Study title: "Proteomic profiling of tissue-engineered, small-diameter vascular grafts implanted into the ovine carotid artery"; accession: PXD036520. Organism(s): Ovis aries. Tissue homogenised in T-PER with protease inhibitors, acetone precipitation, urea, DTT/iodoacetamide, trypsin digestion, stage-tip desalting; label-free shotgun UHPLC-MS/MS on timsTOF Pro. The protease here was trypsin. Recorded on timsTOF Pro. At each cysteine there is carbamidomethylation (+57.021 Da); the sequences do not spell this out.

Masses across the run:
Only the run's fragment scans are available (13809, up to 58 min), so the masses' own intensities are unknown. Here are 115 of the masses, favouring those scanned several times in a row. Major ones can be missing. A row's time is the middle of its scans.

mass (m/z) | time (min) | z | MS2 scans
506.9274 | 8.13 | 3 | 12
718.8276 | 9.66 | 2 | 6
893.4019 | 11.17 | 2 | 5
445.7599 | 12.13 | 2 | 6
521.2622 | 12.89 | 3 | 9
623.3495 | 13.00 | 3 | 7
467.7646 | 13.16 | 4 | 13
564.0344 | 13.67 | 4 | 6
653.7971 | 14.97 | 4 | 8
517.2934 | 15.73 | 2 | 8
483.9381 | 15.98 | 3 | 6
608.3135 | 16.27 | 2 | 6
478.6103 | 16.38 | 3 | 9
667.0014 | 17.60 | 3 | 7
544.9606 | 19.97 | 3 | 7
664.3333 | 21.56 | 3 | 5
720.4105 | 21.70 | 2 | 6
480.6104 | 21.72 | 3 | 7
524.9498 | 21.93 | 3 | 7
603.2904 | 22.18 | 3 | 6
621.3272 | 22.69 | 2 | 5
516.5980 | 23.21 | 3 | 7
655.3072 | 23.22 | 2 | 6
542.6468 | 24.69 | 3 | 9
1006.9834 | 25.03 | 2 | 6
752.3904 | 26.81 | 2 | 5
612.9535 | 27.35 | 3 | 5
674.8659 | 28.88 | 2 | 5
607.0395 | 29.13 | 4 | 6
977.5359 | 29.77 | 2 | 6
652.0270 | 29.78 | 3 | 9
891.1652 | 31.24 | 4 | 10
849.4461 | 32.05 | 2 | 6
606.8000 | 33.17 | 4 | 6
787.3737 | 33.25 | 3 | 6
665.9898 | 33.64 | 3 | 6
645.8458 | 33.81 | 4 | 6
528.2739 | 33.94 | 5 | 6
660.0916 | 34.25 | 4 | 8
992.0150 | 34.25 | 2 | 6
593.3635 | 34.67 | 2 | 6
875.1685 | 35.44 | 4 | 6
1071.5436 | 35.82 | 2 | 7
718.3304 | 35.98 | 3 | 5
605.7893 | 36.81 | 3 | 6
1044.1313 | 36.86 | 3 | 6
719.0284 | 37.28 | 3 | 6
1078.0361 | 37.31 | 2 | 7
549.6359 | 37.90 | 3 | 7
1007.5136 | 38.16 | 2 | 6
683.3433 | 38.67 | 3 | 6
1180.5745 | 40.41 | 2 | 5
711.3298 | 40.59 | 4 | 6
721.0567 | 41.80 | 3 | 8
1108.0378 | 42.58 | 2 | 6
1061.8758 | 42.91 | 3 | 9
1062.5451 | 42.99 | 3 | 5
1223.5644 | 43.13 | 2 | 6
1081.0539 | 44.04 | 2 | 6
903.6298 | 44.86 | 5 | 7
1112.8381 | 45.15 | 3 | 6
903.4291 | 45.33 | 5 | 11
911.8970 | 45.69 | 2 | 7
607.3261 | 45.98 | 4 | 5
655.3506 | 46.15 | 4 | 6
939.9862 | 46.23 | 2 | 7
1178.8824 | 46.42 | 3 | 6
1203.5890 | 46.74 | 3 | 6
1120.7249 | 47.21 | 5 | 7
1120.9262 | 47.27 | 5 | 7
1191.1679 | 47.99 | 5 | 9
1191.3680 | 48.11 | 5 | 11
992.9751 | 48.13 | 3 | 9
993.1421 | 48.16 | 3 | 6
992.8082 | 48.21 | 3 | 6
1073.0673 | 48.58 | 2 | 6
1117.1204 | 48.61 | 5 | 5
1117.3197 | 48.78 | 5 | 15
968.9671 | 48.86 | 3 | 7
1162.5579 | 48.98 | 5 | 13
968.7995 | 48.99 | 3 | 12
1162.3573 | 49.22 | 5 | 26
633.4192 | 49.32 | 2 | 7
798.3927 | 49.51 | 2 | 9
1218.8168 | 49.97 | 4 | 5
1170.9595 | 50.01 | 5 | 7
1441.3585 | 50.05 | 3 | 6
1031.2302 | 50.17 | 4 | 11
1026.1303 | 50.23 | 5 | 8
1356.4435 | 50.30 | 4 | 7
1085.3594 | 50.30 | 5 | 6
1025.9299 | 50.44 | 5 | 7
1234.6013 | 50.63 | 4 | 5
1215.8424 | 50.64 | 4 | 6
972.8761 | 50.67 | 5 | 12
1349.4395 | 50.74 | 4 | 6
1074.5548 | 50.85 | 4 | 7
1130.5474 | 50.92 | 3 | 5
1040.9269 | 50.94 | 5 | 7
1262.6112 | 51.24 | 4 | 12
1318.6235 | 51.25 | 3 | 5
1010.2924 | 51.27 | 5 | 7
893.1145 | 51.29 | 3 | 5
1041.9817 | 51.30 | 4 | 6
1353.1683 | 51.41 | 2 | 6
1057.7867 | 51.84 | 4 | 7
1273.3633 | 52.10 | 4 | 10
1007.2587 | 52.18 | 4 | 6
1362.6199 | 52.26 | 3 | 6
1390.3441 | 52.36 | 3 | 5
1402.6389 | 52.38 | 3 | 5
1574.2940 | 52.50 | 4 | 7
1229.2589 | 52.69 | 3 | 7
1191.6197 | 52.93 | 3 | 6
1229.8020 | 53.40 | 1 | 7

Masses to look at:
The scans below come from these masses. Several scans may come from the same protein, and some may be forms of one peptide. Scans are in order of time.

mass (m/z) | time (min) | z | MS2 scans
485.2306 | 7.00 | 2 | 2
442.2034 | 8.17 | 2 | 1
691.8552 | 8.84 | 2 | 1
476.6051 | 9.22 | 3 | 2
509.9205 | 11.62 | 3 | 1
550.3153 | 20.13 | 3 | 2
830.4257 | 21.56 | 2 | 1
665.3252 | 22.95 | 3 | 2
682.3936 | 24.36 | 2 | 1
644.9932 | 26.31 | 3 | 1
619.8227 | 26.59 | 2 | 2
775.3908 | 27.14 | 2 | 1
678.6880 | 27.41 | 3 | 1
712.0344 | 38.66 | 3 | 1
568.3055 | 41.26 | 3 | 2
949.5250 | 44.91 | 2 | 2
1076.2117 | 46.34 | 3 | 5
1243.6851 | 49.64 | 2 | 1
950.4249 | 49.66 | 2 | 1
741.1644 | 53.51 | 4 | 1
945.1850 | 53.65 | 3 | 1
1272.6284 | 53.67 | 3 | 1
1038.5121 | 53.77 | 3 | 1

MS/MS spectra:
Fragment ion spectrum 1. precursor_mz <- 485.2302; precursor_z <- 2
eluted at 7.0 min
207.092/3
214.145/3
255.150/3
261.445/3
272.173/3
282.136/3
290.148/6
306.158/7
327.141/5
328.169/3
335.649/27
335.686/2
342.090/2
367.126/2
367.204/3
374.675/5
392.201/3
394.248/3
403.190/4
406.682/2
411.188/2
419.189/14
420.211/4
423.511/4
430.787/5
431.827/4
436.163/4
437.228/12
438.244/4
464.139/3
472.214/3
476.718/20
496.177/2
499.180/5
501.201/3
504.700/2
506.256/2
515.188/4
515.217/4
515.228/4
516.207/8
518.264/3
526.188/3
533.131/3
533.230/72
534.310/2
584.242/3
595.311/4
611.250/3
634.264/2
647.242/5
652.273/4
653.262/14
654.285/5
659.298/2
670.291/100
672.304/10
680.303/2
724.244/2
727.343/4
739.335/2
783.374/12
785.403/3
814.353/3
Suggested sequence: WLHNEDR (0.99)
Source protein: Transaldolase (JEQ12_011412, A0A6P7DAS7)
Marked peaks:
| m/z | ion |
|---|---|
| 670.291 | y5 |
| 533.230 | y4 |
| 335.649 | y5++ |
| 476.718 | parent-NH3++ |
| 419.189 | y3 |
| 653.262 | y5-NH3 |
| 437.228 | b3 |
| 783.374 | y6 |
| 516.207 | y4-NH3 |
| 290.148 | y2 |
| 515.217 | y4-H2O |
| 652.273 | y5-H2O |
| 272.173 | a2 |
| 496.177 | int(HNED) |

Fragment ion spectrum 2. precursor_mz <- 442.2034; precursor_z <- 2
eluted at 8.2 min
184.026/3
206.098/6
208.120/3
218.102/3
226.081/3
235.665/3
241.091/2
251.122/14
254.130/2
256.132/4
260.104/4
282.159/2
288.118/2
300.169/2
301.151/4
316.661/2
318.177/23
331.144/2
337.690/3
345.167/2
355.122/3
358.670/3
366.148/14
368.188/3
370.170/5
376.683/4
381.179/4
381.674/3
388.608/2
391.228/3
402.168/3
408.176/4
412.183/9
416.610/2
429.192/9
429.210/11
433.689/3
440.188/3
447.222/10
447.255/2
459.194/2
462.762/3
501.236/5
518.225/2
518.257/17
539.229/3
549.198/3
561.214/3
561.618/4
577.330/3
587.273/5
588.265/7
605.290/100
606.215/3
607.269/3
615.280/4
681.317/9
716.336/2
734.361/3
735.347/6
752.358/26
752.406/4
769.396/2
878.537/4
Suggested sequence: MFSAENGK (0.99)
Source protein: Transaldolase (JEQ12_011412, A0A6P7DAS7)
Marked peaks:
| m/z | ion |
|---|---|
| 605.290 | y6 |
| 752.358 | y7 |
| 318.177 | y3 |
| 518.257 | y5 |
| 366.148 | b3 |
| 251.122 | a2 |
| 429.210 | y4-H2O |
| 447.222 | y4 |
| 588.265 | y6-NH3 |
| 501.236 | y5-NH3 |
| 587.273 | y6-H2O |
| 301.151 | y3-NH3 |
| 376.683 | y7++ |
| 433.689 | parent-NH3++ |
| 288.118 | int(SAE) |
| 300.169 | y3-H2O |

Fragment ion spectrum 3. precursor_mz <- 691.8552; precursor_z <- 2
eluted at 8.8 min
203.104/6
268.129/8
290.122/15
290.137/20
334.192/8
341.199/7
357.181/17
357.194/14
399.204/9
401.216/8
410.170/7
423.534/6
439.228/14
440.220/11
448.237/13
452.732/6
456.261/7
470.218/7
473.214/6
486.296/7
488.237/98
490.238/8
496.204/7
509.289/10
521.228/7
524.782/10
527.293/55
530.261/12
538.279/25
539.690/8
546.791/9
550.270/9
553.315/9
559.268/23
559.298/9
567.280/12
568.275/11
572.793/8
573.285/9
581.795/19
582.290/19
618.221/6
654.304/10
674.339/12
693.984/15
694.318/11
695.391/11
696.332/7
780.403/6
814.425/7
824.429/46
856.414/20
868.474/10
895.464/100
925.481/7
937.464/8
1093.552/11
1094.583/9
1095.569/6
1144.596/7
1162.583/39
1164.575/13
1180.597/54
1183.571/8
Suggested sequence: KAGQAAPAEAPTSPS (0.90)
Source protein: Hydroxysteroid 17-beta dehydrogenase 14 (HSD17B14, A0AC11C305)
Marked peaks:
| m/z | ion |
|---|---|
| 895.464 | b10 |
| 488.237 | y5 |
| 527.293 | b6 |
| 1180.597 | b13 |
| 824.429 | b9 |
| 1162.583 | b13-H2O |
| 538.279 | b12-H2O++ |
| 559.268 | y6 |
| 290.137 | y3 |
| 856.414 | y9 |
| 582.290 | b13-NH3++ |
| 581.795 | b13-H2O++ |
| 439.228 | b5-NH3 |
| 448.237 | b10++ |
| 567.280 | int(PAEAPT) |
| 695.391 | b8 |
| 1093.552 | b12 |
| 509.289 | b6-H2O |
| 1183.571 | y13 |
| 456.261 | b5 |
| 470.218 | y5-H2O |
| 203.104 | y2 |

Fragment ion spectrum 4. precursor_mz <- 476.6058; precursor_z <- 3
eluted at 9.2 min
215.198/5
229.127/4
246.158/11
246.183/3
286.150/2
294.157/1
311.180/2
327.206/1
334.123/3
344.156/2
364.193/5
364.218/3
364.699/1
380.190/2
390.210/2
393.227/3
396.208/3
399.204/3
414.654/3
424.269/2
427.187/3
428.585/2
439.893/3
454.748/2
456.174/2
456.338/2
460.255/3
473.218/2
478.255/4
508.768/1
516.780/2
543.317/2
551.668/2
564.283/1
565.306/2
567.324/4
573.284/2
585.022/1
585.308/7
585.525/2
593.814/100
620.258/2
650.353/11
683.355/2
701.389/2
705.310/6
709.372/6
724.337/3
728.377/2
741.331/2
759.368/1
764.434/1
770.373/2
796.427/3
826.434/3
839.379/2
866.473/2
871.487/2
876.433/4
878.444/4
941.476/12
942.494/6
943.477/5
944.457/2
Suggested sequence: KIPGRVSTEVDAR (0.98)
Source protein: Transaldolase (JEQ12_011412, A0A6P7DAS7)
Marked peaks:
| m/z | ion |
|---|---|
| 593.814 | y11++ |
| 246.158 | y2 |
| 650.353 | y12++ |
| 585.308 | y11-NH3++ |
| 876.433 | y8 |
| 229.127 | y2-NH3 |
| 460.255 | y4 |
| 286.150 | y5-H2O++ |
| 516.780 | y9++ |
| 424.269 | int(IPGR) |
| 344.156 | y3-NH3 |
| 380.190 | y7-H2O++ |
| 759.368 | y7-H2O |

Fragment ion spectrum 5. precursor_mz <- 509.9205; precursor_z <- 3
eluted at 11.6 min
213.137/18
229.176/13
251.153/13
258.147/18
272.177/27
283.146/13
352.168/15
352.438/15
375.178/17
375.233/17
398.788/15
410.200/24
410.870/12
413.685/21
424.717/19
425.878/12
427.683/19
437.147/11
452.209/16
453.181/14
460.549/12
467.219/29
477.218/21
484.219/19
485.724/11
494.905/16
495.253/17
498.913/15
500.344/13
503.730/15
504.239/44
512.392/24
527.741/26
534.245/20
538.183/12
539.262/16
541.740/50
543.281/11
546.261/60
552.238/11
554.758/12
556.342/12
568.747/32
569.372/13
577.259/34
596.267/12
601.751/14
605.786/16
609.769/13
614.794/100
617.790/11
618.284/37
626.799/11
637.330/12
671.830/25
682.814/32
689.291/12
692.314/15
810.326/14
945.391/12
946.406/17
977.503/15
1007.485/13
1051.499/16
Suggested sequence: WLHNEDRMAVEK (0.99)
Source protein: Transaldolase (JEQ12_011412, A0A6P7DAS7)
Marked peaks:
| m/z | ion |
|---|---|
| 614.794 | y10++ |
| 546.261 | y9++ |
| 541.740 | b8++ |
| 504.239 | parent-NH3+++ |
| 618.284 | b10-NH3++ |
| 577.259 | b9++ |
| 568.747 | b9-NH3++ |
| 682.814 | b11-NH3++ |
| 467.219 | b7-H2O++ |
| 272.177 | a2 |
| 534.245 | b4-NH3 |
| 424.717 | y7++ |
| 258.147 | y2-H2O |
| 605.786 | y10-H2O++ |
| 626.799 | b10++ |
| 617.790 | b10-H2O++ |

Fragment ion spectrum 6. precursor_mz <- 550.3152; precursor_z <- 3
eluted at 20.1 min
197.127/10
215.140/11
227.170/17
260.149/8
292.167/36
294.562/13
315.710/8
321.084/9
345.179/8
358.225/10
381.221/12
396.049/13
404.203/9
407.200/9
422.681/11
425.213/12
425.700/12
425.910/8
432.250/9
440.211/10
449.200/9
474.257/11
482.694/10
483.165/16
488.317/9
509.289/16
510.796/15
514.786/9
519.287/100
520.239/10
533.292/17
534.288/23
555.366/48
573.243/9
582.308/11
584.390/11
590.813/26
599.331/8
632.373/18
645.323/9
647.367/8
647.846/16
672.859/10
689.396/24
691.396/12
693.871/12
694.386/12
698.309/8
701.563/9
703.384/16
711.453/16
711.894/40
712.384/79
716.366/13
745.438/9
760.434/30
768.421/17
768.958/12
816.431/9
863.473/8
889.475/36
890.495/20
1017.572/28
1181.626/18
Suggested sequence: LIELYKEAGISKER (0.99)
Source protein: Transaldolase (JEQ12_011412, A0A6P7DAS7)
Marked peaks:
| m/z | ion |
|---|---|
| 519.287 | y4 |
| 711.894 | y12++ |
| 889.475 | y8 |
| 760.434 | y7 |
| 1017.572 | b9 |
| 590.813 | y10++ |
| 689.396 | y6 |
| 632.373 | b5 |
| 768.421 | y13++ |
| 703.384 | y12-NH3++ |
| 509.289 | b9++ |
| 582.308 | y10-NH3++ |
| 432.250 | y3 |
| 345.179 | int(SKE) |
| 647.367 | y11++ |
| 260.149 | y4++ |

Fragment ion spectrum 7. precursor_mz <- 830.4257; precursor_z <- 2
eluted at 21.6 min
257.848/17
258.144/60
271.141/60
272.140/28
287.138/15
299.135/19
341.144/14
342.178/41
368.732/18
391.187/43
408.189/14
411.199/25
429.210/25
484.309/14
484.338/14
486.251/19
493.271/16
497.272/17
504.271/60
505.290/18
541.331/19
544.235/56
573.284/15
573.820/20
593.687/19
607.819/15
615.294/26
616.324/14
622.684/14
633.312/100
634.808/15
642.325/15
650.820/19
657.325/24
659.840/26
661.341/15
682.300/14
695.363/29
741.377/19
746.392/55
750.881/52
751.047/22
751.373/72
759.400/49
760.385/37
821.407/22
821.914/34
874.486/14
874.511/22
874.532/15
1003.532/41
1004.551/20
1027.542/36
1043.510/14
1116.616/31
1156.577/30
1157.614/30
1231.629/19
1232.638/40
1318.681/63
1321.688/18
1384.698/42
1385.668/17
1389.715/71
Suggested sequence: AAQASDLEKIELDEK (0.99)
Source protein: Transaldolase (JEQ12_011412, A0A6P7DAS7)
Marked peaks:
| m/z | ion |
|---|---|
| 633.312 | y5 |
| 1389.715 | y12 |
| 1318.681 | y11 |
| 258.144 | y2-H2O |
| 271.141 | b3 |
| 504.271 | y4 |
| 544.235 | b6 |
| 746.392 | y6 |
| 750.881 | y13-NH3++ |
| 759.400 | y13++ |
| 391.187 | y3 |
| 1384.698 | b13 |
| 342.178 | b4 |
| 1003.532 | y8 |
| 1027.542 | b10 |
| 821.914 | parent-NH3++ |
| 1116.616 | y9 |
| 1156.577 | b11 |
| 695.363 | y12++ |
| 615.294 | y5-H2O |
| 659.840 | y11++ |
| 411.199 | b5-H2O |
| 429.210 | b5 |
| 657.325 | b7 |
| 821.407 | parent-H2O++ |
| 486.251 | y4-H2O |
| 1231.629 | y10 |
| 493.271 | y8-H2O++ |
| 287.138 | int(QAS) |
| 607.819 | y10-NH3++ |
| 616.324 | y10++ |
| 874.486 | y7 |

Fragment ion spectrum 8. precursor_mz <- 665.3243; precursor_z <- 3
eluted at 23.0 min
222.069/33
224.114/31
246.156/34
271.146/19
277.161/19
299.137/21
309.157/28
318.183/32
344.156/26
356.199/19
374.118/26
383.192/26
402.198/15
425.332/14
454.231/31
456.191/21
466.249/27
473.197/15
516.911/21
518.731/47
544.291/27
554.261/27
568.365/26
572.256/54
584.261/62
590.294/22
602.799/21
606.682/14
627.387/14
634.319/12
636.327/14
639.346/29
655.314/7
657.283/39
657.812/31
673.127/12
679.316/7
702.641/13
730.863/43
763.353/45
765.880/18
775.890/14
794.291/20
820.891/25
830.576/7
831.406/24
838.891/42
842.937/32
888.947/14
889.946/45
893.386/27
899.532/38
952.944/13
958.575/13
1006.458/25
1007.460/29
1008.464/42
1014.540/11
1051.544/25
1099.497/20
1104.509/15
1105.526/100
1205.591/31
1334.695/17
Suggested sequence: AFVESGAQVVICDKDEAR (0.90)
Source protein: Hydroxysteroid 17-beta dehydrogenase 14 (HSD17B14, A0AC11C305)
Marked peaks:
| m/z | ion |
|---|---|
| 1105.526 | y9 |
| 730.863 | y13++ |
| 838.891 | y15++ |
| 246.156 | y2 |
| 318.183 | b3 |
| 1007.460 | y8 13C |
| 893.386 | y7 |
| 344.156 | int(SGAQ) |
| 1006.458 | y8 |
| 602.799 | y10++ |
| 473.197 | y4-NH3 |
| 952.944 | y17-H2O++ |

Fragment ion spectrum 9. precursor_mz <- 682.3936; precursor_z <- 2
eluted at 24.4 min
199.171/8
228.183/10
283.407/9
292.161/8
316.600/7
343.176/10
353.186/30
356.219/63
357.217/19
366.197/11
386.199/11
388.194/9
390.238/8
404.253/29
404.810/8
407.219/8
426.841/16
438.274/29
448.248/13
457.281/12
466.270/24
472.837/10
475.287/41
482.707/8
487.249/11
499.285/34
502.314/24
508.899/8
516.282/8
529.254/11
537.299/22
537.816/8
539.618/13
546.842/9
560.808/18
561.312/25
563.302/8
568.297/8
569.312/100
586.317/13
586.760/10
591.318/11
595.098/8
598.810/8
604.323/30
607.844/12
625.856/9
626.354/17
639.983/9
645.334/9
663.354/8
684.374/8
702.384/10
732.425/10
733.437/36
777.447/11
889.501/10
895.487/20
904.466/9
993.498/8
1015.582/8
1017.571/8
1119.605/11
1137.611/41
Against scan 6, the neutral mass is about 285.15 Da lighter. Shared peaks include scan 6's b9. Shifted by that mass, divided by the ion's charge: that scan's y6 to 404.253 (y4 here), y7 to 475.287 (y5 here), y8 to 604.323 (y6 here), y10++ to 448.248 (y8++ here), y12++ to 569.312 (y10++ here).
Suggested sequence: LIELYKEAGISK (0.99)
Source protein: Transaldolase (JEQ12_011412, A0A6P7DAS7)
Marked peaks:
| m/z | ion |
|---|---|
| 569.312 | y10++ |
| 356.219 | b3 |
| 475.287 | y5 |
| 1137.611 | y10 |
| 604.323 | y6 |
| 404.253 | y4 |
| 561.312 | y10-NH3++ 13C |
| 895.487 | y8 |
| 560.808 | y10-NH3++ |
| 448.248 | y8++ |
| 586.317 | y6-H2O |
| 457.281 | y5-H2O |
| 1119.605 | y10-H2O |
| 889.501 | b7 |
| 732.425 | y7 |
| 625.856 | y11++ |
| 1017.571 | b9 |

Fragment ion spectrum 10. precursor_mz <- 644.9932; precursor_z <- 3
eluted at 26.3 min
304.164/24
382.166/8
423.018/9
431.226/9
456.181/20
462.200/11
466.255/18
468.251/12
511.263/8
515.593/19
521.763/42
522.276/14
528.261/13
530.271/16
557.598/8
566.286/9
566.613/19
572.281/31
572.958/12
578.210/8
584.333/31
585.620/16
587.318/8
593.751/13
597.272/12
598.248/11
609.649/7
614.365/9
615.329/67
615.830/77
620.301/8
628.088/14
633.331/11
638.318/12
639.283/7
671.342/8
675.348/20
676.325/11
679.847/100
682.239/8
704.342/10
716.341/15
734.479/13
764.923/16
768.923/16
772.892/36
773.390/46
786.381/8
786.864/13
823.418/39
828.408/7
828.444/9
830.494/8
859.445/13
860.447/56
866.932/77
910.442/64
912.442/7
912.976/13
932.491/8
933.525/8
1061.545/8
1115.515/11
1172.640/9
Suggested sequence: LSSTWEGIQAGKELEER (0.99)
Source protein: Transaldolase (JEQ12_011412, A0A6P7DAS7)
Marked peaks:
| m/z | ion |
|---|---|
| 679.847 | y12++ |
| 866.932 | y15++ |
| 615.830 | y11++ 13C |
| 615.329 | y11++ |
| 910.442 | y16++ |
| 860.447 | y7 |
| 773.390 | y13++ 13C |
| 521.763 | y9-NH3++ |
| 823.418 | y14++ |
| 772.892 | y13++ |
| 304.164 | y2 |
| 530.271 | y9++ |
| 462.200 | int(SSTW) |
| 1172.640 | y10 |
| 671.342 | y12-NH3++ |

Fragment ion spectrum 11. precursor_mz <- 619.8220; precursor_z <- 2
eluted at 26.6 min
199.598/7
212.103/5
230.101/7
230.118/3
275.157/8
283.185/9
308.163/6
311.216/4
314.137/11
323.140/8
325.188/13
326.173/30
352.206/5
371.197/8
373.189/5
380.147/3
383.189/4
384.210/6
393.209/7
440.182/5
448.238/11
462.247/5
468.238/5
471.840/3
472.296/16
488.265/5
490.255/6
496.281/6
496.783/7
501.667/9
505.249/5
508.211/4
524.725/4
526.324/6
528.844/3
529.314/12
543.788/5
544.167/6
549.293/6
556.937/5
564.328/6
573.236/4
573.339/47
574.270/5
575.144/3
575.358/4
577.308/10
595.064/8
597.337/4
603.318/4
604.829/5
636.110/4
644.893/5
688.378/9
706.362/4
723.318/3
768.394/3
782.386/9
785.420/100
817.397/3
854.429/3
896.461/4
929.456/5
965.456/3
Suggested sequence: (-17.03)-QLTQPDTPISR (0.90)
Source protein: Drebrin-like protein (JEQ12_008135, A0A835ZPK4)
Marked peaks:
| m/z | ion |
|---|---|
| 785.420 | y7 |
| 573.339 | y5 |
| 326.173 | b3 |
| 472.296 | y4 |
| 448.238 | y8-H2O++ |
| 314.137 | int(PDT) |
| 393.209 | y7++ |
| 308.163 | b3-H2O |
| 384.210 | y7-H2O++ |
| 896.461 | y8-NH3 |
| 768.394 | y7-NH3 |

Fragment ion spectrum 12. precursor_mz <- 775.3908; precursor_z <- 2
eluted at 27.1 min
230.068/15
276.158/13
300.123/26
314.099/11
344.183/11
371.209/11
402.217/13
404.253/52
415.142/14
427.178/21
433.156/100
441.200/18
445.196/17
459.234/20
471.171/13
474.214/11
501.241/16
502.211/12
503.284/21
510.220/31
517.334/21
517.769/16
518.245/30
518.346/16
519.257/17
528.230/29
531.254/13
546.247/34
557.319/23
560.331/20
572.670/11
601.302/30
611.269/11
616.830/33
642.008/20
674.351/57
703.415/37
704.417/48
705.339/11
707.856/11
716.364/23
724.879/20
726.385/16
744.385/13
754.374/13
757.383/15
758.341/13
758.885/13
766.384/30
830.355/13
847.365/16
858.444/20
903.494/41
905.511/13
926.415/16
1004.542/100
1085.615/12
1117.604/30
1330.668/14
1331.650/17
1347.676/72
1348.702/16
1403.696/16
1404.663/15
Suggested sequence: TTDDLTEAWLKEK (0.99)
Source protein: Glia maturation factor gamma (GMFG, A0AC11DA58)
Marked peaks:
| m/z | ion |
|---|---|
| 1004.542 | y8 |
| 433.156 | b4 |
| 1347.676 | y11 |
| 674.351 | y11++ |
| 404.253 | y3 |
| 903.494 | y7 |
| 703.415 | y5 |
| 546.247 | b5 |
| 616.830 | y10++ |
| 766.384 | parent-H2O++ |
| 1117.604 | y9 |
| 518.245 | a5 |
| 528.230 | b5-H2O |
| 300.123 | b3-H2O |
| 716.364 | y12-NH3++ |
| 517.334 | y4 |
| 724.879 | y12++ |
| 445.196 | int(TDDL) |
| 847.365 | b8 |
| 1403.696 | b12 |
| 1330.668 | y11-NH3 |
| 415.142 | b4-H2O |
| 276.158 | y2 |
| 344.183 | int(LTE) |
| 371.209 | int(AWL) |

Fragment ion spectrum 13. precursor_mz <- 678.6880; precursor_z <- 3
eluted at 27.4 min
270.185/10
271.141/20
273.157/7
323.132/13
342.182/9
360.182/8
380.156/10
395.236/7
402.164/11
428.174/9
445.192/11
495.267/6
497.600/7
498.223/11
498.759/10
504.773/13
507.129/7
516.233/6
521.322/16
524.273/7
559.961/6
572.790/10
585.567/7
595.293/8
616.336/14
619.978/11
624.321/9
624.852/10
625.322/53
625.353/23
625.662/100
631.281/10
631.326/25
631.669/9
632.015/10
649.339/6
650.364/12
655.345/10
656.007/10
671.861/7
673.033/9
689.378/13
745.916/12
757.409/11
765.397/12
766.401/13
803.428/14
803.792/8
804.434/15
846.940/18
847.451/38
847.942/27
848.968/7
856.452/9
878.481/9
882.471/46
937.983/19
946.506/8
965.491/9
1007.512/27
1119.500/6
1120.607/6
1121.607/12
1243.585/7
Compared with scan 7, the neutral mass is about 374.21 Da heavier. The peaks in common include that scan's b3 and b4. Moved by the same mass, divided by the ion's charge: scan 7's y3 to 765.397 (y6 here), y4 to 878.481 (y7 here), y5 to 1007.512 (y8 here), y6 to 1120.607 (y9 here), y10++ to 803.428 (y13++ here).
Suggested sequence: AAQASDLEKIELDEKAFR (0.99)
Source protein: Transaldolase (JEQ12_011412, A0A6P7DAS7)
Marked peaks:
| m/z | ion |
|---|---|
| 882.471 | y15++ |
| 847.942 | b16-H2O++ |
| 1007.512 | y8 |
| 271.141 | b3 |
| 937.983 | y16-NH3++ |
| 846.940 | y14++ |
| 521.322 | y4 |
| 803.428 | y13++ |
| 616.336 | y10-NH3++ |
| 689.378 | y11++ |
| 745.916 | y12++ |
| 650.364 | y5 |
| 765.397 | y6 |
| 445.192 | int(SDLE) |
| 402.164 | int(QASD) |
| 624.852 | y10++ |
| 342.182 | b4 |
| 878.481 | y7 |
| 946.506 | y16++ |
| 495.267 | y8-H2O++ |
| 1120.607 | y9 |

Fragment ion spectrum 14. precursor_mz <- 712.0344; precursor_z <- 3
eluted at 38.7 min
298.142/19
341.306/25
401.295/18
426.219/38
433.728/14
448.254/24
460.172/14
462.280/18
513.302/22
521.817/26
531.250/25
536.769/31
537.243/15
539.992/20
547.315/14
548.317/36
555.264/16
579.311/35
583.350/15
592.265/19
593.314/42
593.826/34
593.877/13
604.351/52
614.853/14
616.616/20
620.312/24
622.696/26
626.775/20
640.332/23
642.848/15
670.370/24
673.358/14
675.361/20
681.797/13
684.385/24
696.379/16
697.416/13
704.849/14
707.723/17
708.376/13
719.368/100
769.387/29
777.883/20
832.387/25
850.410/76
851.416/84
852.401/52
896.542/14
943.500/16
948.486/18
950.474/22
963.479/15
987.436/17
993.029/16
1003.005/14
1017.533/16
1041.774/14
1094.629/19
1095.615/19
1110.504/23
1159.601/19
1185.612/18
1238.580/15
Suggested sequence: LVDDKLVLECVMN(+0.98)GVTATR (0.99)
Source protein: Adipocyte fatty acid-binding protein 4 (FABP4, A9YUY8)
Marked peaks:
| m/z | ion |
|---|---|
| 719.368 | y7 |
| 850.410 | y8 |
| 604.351 | y6 |
| 593.314 | b10++ |
| 832.387 | y8-H2O |
| 448.254 | y4 |
| 684.385 | b6 |
| 513.302 | b9++ |
| 1185.612 | b10 |
| 555.264 | y10++ |
| 642.848 | b11++ |
| 896.542 | b8 |
| 547.315 | y5 |
| 708.376 | b12++ |

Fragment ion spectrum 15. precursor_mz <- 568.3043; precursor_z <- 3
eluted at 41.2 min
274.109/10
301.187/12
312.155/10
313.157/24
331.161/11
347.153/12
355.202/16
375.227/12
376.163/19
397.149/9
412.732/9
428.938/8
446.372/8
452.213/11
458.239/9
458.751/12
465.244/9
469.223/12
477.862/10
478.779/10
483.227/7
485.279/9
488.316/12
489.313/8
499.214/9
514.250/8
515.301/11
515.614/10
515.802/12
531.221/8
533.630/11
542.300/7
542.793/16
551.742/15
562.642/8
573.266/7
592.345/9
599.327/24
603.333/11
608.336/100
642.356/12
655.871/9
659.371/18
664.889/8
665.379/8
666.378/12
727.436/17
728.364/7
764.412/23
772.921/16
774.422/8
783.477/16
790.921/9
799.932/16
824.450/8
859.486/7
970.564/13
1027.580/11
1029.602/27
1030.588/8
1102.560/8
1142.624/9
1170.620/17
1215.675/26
Suggested sequence: SADTLWGIQKDLKDL (0.99)
Source protein: L-lactate dehydrogenase (JEQ12_014878, A0A6P7DY93)
Marked peaks:
| m/z | ion |
|---|---|
| 608.336 | y10++ |
| 1029.602 | y9 |
| 1215.675 | y10 |
| 599.327 | y10-H2O++ |
| 764.412 | y13-NH3++ |
| 799.932 | y14-NH3++ |
| 772.921 | y13++ |
| 488.316 | y4 |
| 375.227 | y3 |
| 515.802 | y9++ 13C |
| 515.301 | y9++ |
| 603.333 | y5 |
| 274.109 | b3 |
| 515.614 | y13+++ |
| 458.239 | int(TLWG) |
| 655.871 | y11-H2O++ |
| 664.889 | y11++ |
| 859.486 | y7 |

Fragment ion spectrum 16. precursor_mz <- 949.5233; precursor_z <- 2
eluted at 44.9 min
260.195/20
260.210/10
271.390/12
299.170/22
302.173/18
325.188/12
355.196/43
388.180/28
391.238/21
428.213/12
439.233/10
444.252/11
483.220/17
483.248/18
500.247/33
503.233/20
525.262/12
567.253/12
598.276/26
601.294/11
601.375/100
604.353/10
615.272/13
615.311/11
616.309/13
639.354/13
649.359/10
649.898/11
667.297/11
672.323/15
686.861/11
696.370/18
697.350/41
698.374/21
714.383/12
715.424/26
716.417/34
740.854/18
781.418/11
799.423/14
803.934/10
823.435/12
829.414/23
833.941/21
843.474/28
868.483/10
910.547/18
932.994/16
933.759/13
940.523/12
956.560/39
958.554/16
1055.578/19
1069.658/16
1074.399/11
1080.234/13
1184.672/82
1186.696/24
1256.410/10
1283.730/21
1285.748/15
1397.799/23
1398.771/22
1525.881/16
Suggested sequence: TISAQNVDILQNPLMIK (0.99)
Source protein: Alpha-galactosidase (JEQ12_015193, A0A836D5R0)
Marked peaks:
| m/z | ion |
|---|---|
| 601.375 | y5 |
| 1184.672 | y10 |
| 355.196 | b4-H2O |
| 697.350 | b7-NH3 |
| 956.560 | y8 |
| 843.474 | y7 |
| 598.276 | b6-NH3 |
| 715.424 | y6 |
| 829.414 | b8 |
| 1397.799 | y12 |
| 833.941 | y15-NH3++ |
| 391.238 | y3 |
| 1283.730 | y11 |
| 260.195 | y2 |
| 1055.578 | b10 |
| 302.173 | b3 |
| 696.370 | b7-H2O |
| 483.248 | b5-H2O |
| 1069.658 | y9 |
| 940.523 | parent-H2O++ |
| 325.188 | int(NPL) |
| 714.383 | b7 |
| 615.311 | b6 |

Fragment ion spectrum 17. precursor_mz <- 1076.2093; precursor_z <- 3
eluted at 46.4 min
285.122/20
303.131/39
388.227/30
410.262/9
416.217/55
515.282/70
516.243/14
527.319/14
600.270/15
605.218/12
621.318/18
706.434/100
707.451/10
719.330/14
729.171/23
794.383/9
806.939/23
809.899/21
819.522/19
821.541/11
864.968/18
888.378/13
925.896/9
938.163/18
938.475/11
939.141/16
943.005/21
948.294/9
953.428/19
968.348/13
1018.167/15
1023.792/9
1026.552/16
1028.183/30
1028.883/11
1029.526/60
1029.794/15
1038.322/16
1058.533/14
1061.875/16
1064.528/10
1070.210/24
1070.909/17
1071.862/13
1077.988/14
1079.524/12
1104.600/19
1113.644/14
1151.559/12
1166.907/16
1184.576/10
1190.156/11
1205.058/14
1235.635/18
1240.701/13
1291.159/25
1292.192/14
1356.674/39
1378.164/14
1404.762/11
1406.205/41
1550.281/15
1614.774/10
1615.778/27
Suggested sequence: (+43.01)-TTGIVMDSGDGVTHTVPIYEGYALPHAILR (0.40)
Source protein: Actin, cytoplasmic 1 (ACTB, P60713), if the peptide is right
Marked peaks:
| m/z | ion |
|---|---|
| 706.434 | y6 |
| 515.282 | b5 |
| 416.217 | b4 |
| 1406.205 | y26++ |
| 303.131 | b3 |
| 1356.674 | y25++ |
| 1291.159 | y24++ |
| 1070.210 | parent-H2O+++ |
| 806.939 | y14++ |
| 285.122 | b3-H2O |
| 819.522 | y7 |
| 527.319 | y9++ |
| 1378.164 | b26++ |
| 1614.774 | b16 |
| 410.262 | y7++ |

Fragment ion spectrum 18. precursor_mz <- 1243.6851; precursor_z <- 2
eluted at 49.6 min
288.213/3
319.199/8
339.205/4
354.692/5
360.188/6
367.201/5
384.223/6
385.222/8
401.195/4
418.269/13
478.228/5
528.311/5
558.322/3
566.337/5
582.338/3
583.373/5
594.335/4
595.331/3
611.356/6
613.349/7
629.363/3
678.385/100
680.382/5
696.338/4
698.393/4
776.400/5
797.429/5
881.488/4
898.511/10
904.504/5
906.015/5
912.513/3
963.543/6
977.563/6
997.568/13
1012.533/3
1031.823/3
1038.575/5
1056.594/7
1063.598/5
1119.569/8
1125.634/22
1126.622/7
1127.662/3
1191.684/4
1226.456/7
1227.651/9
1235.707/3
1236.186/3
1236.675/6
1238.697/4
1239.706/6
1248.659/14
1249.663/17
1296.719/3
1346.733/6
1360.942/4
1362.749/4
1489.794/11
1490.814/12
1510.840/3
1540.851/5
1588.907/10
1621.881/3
Suggested sequence: GNVINISSLVGAIGQSQAVPYVATK (0.99)
Source protein: Hydroxysteroid 17-beta dehydrogenase 14 (HSD17B14, A0AC11C305)
Marked peaks:
| m/z | ion |
|---|---|
| 678.385 | y6 |
| 1125.634 | b12 |
| 1249.663 | y12 13C |
| 1248.659 | y12 |
| 418.269 | y4 |
| 997.568 | b10 |
| 1489.794 | y15 |
| 898.511 | b9 |
| 1588.907 | y16 |
| 319.199 | y3 |
| 611.356 | b6 |
| 384.223 | b4 |
| 1239.706 | b13 13C |
| 680.382 | b7-H2O |
| 367.201 | b4-NH3 |
| 1063.598 | y10 |
| 594.335 | b6-NH3 |
| 1238.697 | b13 |
| 698.393 | b7 |
| 881.488 | b9-NH3 |
| 1510.840 | b16 |
| 1621.881 | b17-NH3 |

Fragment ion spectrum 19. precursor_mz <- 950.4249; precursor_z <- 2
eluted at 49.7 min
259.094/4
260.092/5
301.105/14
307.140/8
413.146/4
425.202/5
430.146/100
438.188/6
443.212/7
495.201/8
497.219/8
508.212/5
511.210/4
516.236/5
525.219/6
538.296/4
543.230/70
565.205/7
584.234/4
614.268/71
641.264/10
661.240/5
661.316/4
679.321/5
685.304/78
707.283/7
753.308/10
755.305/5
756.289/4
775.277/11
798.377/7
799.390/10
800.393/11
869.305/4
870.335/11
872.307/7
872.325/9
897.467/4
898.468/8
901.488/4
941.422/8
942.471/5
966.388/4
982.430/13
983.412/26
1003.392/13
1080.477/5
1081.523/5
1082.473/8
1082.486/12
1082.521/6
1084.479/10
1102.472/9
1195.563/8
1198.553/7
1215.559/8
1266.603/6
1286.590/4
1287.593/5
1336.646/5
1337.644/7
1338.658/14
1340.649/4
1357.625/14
Suggested sequence: SDDELSALVVDNGSGMCK at M+3 (0.40)
Source protein: a variant or close relative of Actin, cytoplasmic 1 (ACTB, P60713), if the peptide is right
Marked peaks:
| m/z | ion |
|---|---|
| 1338.658 | y13 13C |
| 753.308 | y7 |
| 307.140 | y2 |
| 495.201 | y4 |
| 1337.644 | y13 |
| 565.205 | y5-NH3 |
| 438.188 | y3 |
| 525.219 | y10-NH3++ |

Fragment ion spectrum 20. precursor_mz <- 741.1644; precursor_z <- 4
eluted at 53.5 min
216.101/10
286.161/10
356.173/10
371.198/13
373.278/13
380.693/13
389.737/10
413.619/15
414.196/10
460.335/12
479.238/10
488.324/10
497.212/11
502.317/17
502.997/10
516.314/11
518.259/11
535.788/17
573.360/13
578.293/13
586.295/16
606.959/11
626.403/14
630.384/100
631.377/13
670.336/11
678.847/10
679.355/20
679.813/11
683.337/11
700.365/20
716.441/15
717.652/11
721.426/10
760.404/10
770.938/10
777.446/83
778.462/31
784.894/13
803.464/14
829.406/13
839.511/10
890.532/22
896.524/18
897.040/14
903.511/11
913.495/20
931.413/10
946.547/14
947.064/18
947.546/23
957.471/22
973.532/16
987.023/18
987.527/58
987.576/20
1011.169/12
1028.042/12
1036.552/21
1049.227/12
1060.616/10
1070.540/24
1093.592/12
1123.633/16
Suggested sequence: KLGGSQEEQITNAIDKLFVLFGAEILK (0.99)
Source protein: Transaldolase (JEQ12_011412, A0A6P7DAS7)
Marked peaks:
| m/z | ion |
|---|---|
| 630.384 | y6 |
| 777.446 | y7 |
| 1070.540 | b10 |
| 890.532 | y8 |
| 957.471 | b9 |
| 1036.552 | b19++ |
| 913.495 | b17++ |
| 700.365 | b7 |
| 987.023 | b18++ |
| 502.317 | y4 |
| 535.788 | b10++ |
| 586.295 | b11++ |
| 946.547 | y17++ |
| 631.377 | y17+++ |
| 573.360 | y5 |
| 829.406 | b8 |
| 373.278 | y3 |
| 1028.042 | b19-NH3++ |
| 670.336 | b13-NH3++ |
| 683.337 | b7-NH3 |
| 479.238 | b9++ |
| 488.324 | int(KLFV) |
| 414.196 | int(NAID) |
| 678.847 | b13++ |
| 286.161 | b6++ |

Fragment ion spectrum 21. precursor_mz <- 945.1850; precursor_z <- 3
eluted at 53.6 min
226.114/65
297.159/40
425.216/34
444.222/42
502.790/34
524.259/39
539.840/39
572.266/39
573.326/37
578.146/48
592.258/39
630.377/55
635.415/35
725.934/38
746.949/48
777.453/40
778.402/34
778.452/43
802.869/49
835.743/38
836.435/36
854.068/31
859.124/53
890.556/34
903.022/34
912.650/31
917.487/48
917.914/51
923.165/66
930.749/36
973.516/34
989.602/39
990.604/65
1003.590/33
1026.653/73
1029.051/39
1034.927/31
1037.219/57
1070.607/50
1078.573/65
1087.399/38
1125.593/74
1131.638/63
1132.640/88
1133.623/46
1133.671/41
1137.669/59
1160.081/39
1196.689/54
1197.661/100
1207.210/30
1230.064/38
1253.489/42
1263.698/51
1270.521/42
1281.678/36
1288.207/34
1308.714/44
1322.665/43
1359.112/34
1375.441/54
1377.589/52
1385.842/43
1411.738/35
Against scan 20, the neutral mass is about 128.10 Da lighter. Shared peaks include scan 20's y6 and y7. Moved by the same mass: scan 20's b7 to 572.266 (b6 here).
Suggested sequence: LGGSQEEQITNAIDKLFVLFGAEILK (0.60)
Source protein: Transaldolase (JEQ12_011412, A0A6P7DAS7), if the peptide is right
Marked peaks:
| m/z | ion |
|---|---|
| 1131.638 | y20++ |
| 630.377 | y6 |
| 746.949 | y13++ |
| 297.159 | b4-H2O |
| 777.453 | y7 |
| 572.266 | b6 |
| 989.602 | y9 |
| 1029.051 | b19++ |
| 425.216 | b5-H2O |

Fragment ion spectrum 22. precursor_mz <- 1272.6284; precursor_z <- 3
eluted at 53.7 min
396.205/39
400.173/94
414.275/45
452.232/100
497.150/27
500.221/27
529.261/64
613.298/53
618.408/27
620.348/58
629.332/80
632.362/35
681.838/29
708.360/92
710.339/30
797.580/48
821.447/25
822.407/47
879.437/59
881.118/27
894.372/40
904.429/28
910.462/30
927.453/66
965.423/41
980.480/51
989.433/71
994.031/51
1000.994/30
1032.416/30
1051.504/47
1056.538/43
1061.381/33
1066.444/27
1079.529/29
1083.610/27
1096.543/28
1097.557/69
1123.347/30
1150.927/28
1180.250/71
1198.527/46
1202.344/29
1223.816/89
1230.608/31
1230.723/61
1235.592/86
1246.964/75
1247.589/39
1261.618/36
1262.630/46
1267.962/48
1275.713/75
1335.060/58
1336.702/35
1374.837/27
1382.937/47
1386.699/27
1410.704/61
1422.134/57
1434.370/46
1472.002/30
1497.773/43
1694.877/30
Suggested sequence: MGQPAEVAAAAVFLASEATFCTGTELLVTGGAELGYGR (0.90)
Source protein: Hydroxysteroid 17-beta dehydrogenase 14 (HSD17B14, A0AC11C305)
Marked peaks:
| m/z | ion |
|---|---|
| 452.232 | y4 |
| 927.453 | y18++ |
| 1410.704 | b15-NH3 |
| 879.437 | y9 |
| 980.480 | y10 |
| 822.407 | y8 |
| 1051.504 | y20++ |
| 1230.608 | y24++ |
| 1000.994 | y19++ |
| 1079.529 | y11 |
| 1096.543 | b12 |

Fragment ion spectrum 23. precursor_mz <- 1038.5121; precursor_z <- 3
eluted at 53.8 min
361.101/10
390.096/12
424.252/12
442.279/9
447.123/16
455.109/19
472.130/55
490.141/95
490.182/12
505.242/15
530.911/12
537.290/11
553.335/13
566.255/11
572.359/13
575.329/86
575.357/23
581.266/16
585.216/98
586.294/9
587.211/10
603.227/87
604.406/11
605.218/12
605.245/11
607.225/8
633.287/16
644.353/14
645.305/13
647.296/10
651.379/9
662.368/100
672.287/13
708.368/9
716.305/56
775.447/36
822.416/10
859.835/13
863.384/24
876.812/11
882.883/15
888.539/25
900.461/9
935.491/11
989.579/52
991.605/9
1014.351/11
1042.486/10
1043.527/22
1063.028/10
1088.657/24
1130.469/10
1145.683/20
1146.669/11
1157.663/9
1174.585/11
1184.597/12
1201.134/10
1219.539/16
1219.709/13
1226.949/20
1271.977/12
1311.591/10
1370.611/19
Suggested sequence: CN(-17.03)MTLLFSFAQAVACAEAGVTLISPFVGR (0.40)
Source protein: Transaldolase (JEQ12_011412, A0A6P7DAS7), if the peptide is right
Marked peaks:
| m/z | ion |
|---|---|
| 662.368 | y6 |
| 585.216 | b5-H2O |
| 490.141 | b4 |
| 603.227 | b5 |
| 575.329 | y5 |
| 716.305 | b6 |
| 472.130 | b4-H2O |
| 989.579 | y9 |
| 775.447 | y7 |
| 888.539 | y8 |
| 863.384 | b7 |
| 1088.657 | y10 |
| 1145.683 | y11 |
| 644.353 | y6-H2O |
| 361.101 | a3 |
| 900.461 | y18-H2O++ |

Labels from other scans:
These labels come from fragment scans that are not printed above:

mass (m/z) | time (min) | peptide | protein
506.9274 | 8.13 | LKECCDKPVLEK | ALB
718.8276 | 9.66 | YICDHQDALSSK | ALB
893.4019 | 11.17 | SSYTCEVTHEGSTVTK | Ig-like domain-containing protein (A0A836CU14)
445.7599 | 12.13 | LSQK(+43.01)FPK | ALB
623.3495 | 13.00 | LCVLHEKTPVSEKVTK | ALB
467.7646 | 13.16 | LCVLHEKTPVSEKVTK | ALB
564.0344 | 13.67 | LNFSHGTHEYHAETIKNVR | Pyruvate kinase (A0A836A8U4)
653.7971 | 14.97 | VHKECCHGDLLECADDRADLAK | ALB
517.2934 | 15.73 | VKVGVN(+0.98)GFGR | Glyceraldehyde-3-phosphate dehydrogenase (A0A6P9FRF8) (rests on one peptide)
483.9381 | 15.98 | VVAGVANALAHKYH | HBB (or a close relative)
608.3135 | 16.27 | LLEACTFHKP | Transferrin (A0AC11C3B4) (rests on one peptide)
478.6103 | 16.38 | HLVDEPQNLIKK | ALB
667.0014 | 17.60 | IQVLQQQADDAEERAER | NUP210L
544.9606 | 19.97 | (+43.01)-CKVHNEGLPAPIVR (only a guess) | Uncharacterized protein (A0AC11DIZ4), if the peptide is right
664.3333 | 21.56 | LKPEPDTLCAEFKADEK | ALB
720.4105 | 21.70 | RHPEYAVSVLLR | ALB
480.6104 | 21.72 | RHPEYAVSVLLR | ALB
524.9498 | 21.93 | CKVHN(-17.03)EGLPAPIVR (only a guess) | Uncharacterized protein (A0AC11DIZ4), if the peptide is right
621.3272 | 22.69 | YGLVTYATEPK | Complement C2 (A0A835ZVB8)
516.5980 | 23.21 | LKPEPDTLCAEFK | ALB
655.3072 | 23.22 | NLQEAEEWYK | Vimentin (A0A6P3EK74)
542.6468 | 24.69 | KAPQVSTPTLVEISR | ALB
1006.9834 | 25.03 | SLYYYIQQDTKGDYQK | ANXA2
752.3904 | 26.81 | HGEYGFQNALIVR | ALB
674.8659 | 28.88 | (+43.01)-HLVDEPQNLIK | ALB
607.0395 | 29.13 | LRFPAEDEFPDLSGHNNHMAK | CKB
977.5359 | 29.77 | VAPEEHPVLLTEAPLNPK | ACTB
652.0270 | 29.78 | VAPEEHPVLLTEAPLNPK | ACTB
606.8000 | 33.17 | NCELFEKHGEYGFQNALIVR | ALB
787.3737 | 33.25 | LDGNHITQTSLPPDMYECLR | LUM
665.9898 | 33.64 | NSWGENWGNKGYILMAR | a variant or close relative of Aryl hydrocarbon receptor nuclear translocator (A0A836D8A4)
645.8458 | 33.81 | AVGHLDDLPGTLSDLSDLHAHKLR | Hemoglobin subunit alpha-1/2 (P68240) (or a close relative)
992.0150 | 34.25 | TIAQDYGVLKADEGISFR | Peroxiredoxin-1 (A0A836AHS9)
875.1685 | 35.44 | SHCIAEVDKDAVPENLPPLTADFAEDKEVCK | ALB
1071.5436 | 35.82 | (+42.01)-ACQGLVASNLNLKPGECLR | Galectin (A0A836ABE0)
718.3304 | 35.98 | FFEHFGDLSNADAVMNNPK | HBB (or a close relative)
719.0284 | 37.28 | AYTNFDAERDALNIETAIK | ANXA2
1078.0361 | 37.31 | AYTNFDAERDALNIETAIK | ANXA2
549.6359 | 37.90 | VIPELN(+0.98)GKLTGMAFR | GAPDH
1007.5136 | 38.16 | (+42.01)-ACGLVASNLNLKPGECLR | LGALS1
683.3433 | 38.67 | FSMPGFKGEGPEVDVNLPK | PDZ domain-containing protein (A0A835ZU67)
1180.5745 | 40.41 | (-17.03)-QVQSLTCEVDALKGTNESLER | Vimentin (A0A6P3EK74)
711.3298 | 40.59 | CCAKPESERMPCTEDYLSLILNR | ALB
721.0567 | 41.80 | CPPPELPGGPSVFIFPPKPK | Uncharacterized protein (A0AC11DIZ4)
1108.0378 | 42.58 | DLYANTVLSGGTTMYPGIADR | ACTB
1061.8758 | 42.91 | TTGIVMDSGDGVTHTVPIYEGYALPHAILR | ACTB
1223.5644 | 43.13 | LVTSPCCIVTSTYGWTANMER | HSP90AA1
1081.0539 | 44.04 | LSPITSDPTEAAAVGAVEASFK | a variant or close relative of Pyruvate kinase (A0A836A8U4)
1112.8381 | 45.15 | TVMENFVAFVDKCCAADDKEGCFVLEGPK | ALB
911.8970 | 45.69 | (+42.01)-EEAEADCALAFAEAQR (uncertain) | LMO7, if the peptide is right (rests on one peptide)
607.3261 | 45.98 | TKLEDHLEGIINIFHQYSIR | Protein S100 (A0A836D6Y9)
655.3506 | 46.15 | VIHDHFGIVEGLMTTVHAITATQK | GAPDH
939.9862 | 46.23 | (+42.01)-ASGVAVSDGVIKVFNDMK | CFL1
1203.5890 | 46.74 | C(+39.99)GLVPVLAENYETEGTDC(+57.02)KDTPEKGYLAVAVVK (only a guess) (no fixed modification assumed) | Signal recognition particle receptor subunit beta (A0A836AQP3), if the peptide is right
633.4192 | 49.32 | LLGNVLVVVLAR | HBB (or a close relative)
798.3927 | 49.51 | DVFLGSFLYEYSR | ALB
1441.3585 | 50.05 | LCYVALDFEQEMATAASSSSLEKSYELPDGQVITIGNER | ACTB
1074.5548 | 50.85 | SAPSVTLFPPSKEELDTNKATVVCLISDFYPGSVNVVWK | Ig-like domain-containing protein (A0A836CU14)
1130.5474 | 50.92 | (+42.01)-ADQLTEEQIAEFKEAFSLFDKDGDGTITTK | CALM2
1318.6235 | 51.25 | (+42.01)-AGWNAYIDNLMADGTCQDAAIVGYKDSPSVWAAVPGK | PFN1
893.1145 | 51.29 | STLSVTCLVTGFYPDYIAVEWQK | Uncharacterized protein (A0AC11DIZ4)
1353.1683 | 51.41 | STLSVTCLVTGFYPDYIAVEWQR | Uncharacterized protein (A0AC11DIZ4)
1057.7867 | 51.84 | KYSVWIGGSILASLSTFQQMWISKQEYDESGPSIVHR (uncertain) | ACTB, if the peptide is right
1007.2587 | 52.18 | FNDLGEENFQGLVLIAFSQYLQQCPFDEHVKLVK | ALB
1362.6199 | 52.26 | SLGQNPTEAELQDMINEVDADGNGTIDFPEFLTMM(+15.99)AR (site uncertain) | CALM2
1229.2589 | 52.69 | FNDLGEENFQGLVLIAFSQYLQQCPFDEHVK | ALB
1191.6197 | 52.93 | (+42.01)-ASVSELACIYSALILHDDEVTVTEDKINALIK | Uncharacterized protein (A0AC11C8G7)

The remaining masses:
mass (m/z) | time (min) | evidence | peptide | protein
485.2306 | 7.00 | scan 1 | WLHNEDR | Transaldolase (A0A6P7DAS7)
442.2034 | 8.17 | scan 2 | MFSAENGK | Transaldolase (A0A6P7DAS7)
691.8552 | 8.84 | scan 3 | KAGQAAPAEAPTSPS | HSD17B14
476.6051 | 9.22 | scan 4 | KIPGRVSTEVDAR | Transaldolase (A0A6P7DAS7)
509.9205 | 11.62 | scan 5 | WLHNEDRMAVEK | Transaldolase (A0A6P7DAS7)
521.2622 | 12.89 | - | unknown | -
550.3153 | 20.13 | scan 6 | LIELYKEAGISKER | Transaldolase (A0A6P7DAS7)
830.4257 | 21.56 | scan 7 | AAQASDLEKIELDEK | Transaldolase (A0A6P7DAS7)
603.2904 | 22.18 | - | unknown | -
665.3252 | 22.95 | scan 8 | AFVESGAQVVICDKDEAR | HSD17B14
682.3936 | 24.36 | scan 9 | LIELYKEAGISK | Transaldolase (A0A6P7DAS7)
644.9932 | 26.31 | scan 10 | LSSTWEGIQAGKELEER | Transaldolase (A0A6P7DAS7)
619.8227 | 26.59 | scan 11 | (-17.03)-QLTQPDTPISR | Drebrin-like protein (A0A835ZPK4)
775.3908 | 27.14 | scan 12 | TTDDLTEAWLKEK | GMFG
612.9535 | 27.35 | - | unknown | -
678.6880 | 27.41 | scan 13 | AAQASDLEKIELDEKAFR | Transaldolase (A0A6P7DAS7)
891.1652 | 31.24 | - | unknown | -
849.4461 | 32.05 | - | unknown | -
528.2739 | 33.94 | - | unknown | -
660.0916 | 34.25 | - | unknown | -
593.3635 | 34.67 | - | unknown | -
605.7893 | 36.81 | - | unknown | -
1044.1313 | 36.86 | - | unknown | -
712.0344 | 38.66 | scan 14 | LVDDKLVLECVMN(+0.98)GVTATR | FABP4
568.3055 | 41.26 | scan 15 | SADTLWGIQKDLKDL | L-lactate dehydrogenase (A0A6P7DY93)
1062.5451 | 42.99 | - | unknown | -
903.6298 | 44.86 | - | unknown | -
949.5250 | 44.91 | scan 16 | TISAQNVDILQNPLMIK | Alpha-galactosidase (A0A836D5R0)
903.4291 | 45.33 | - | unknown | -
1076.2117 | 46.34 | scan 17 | (+43.01)-TTGIVMDSGDGVTHTVPIYEGYALPHAILR (only a guess) | ACTB, if the peptide is right
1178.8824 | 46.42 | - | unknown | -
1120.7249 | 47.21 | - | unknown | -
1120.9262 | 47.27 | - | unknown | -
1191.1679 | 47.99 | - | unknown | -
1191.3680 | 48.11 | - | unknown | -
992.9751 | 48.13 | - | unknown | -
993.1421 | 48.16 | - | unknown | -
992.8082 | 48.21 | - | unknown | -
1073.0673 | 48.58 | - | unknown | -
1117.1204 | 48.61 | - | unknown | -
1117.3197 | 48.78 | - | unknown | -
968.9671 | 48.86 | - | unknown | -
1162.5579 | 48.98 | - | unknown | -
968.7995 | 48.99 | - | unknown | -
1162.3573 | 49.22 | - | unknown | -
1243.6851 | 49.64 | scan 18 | GNVINISSLVGAIGQSQAVPYVATK | HSD17B14
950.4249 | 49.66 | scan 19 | SDDELSALVVDNGSGMCK at M+3 (only a guess) | a variant or close relative of ACTB, if the peptide is right
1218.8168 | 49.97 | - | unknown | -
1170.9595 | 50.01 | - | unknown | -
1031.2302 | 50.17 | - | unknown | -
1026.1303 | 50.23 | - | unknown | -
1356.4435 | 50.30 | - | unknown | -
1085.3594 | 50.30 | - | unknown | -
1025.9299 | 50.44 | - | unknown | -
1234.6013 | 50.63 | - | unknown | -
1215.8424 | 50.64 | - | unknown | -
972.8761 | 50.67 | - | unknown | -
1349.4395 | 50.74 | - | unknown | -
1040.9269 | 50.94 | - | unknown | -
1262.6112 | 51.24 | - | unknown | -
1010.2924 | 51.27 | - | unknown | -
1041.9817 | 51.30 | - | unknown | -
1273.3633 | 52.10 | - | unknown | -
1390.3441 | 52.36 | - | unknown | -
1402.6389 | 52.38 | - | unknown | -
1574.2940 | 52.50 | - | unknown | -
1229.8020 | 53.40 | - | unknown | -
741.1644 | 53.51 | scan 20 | KLGGSQEEQITNAIDKLFVLFGAEILK | Transaldolase (A0A6P7DAS7)
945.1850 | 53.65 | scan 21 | LGGSQEEQITNAIDKLFVLFGAEILK (uncertain) | Transaldolase (A0A6P7DAS7), if the peptide is right
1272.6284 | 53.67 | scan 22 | MGQPAEVAAAAVFLASEATFCTGTELLVTGGAELGYGR | HSD17B14
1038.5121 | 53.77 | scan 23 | CN(-17.03)MTLLFSFAQAVACAEAGVTLISPFVGR (only a guess) | Transaldolase (A0A6P7DAS7), if the peptide is right

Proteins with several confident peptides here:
- Scans 1, 2, 4, 5, 6, 7, 9, 10, 13 and 20: 10 peptides of Transaldolase (JEQ12_011412, A0A6P7DAS7). These scans cover residues 71-110, 125-138, 143-159, 278-307 and 330-337 of its 337 residues. Scans 21 and 23 may belong here too.
- Scans 3, 8, 18 and 22: 4 peptides of Hydroxysteroid 17-beta dehydrogenase 14 (HSD17B14, A0AC11C305). These scans cover residues 28-45, 134-158 and 218-270 of its 270 residues.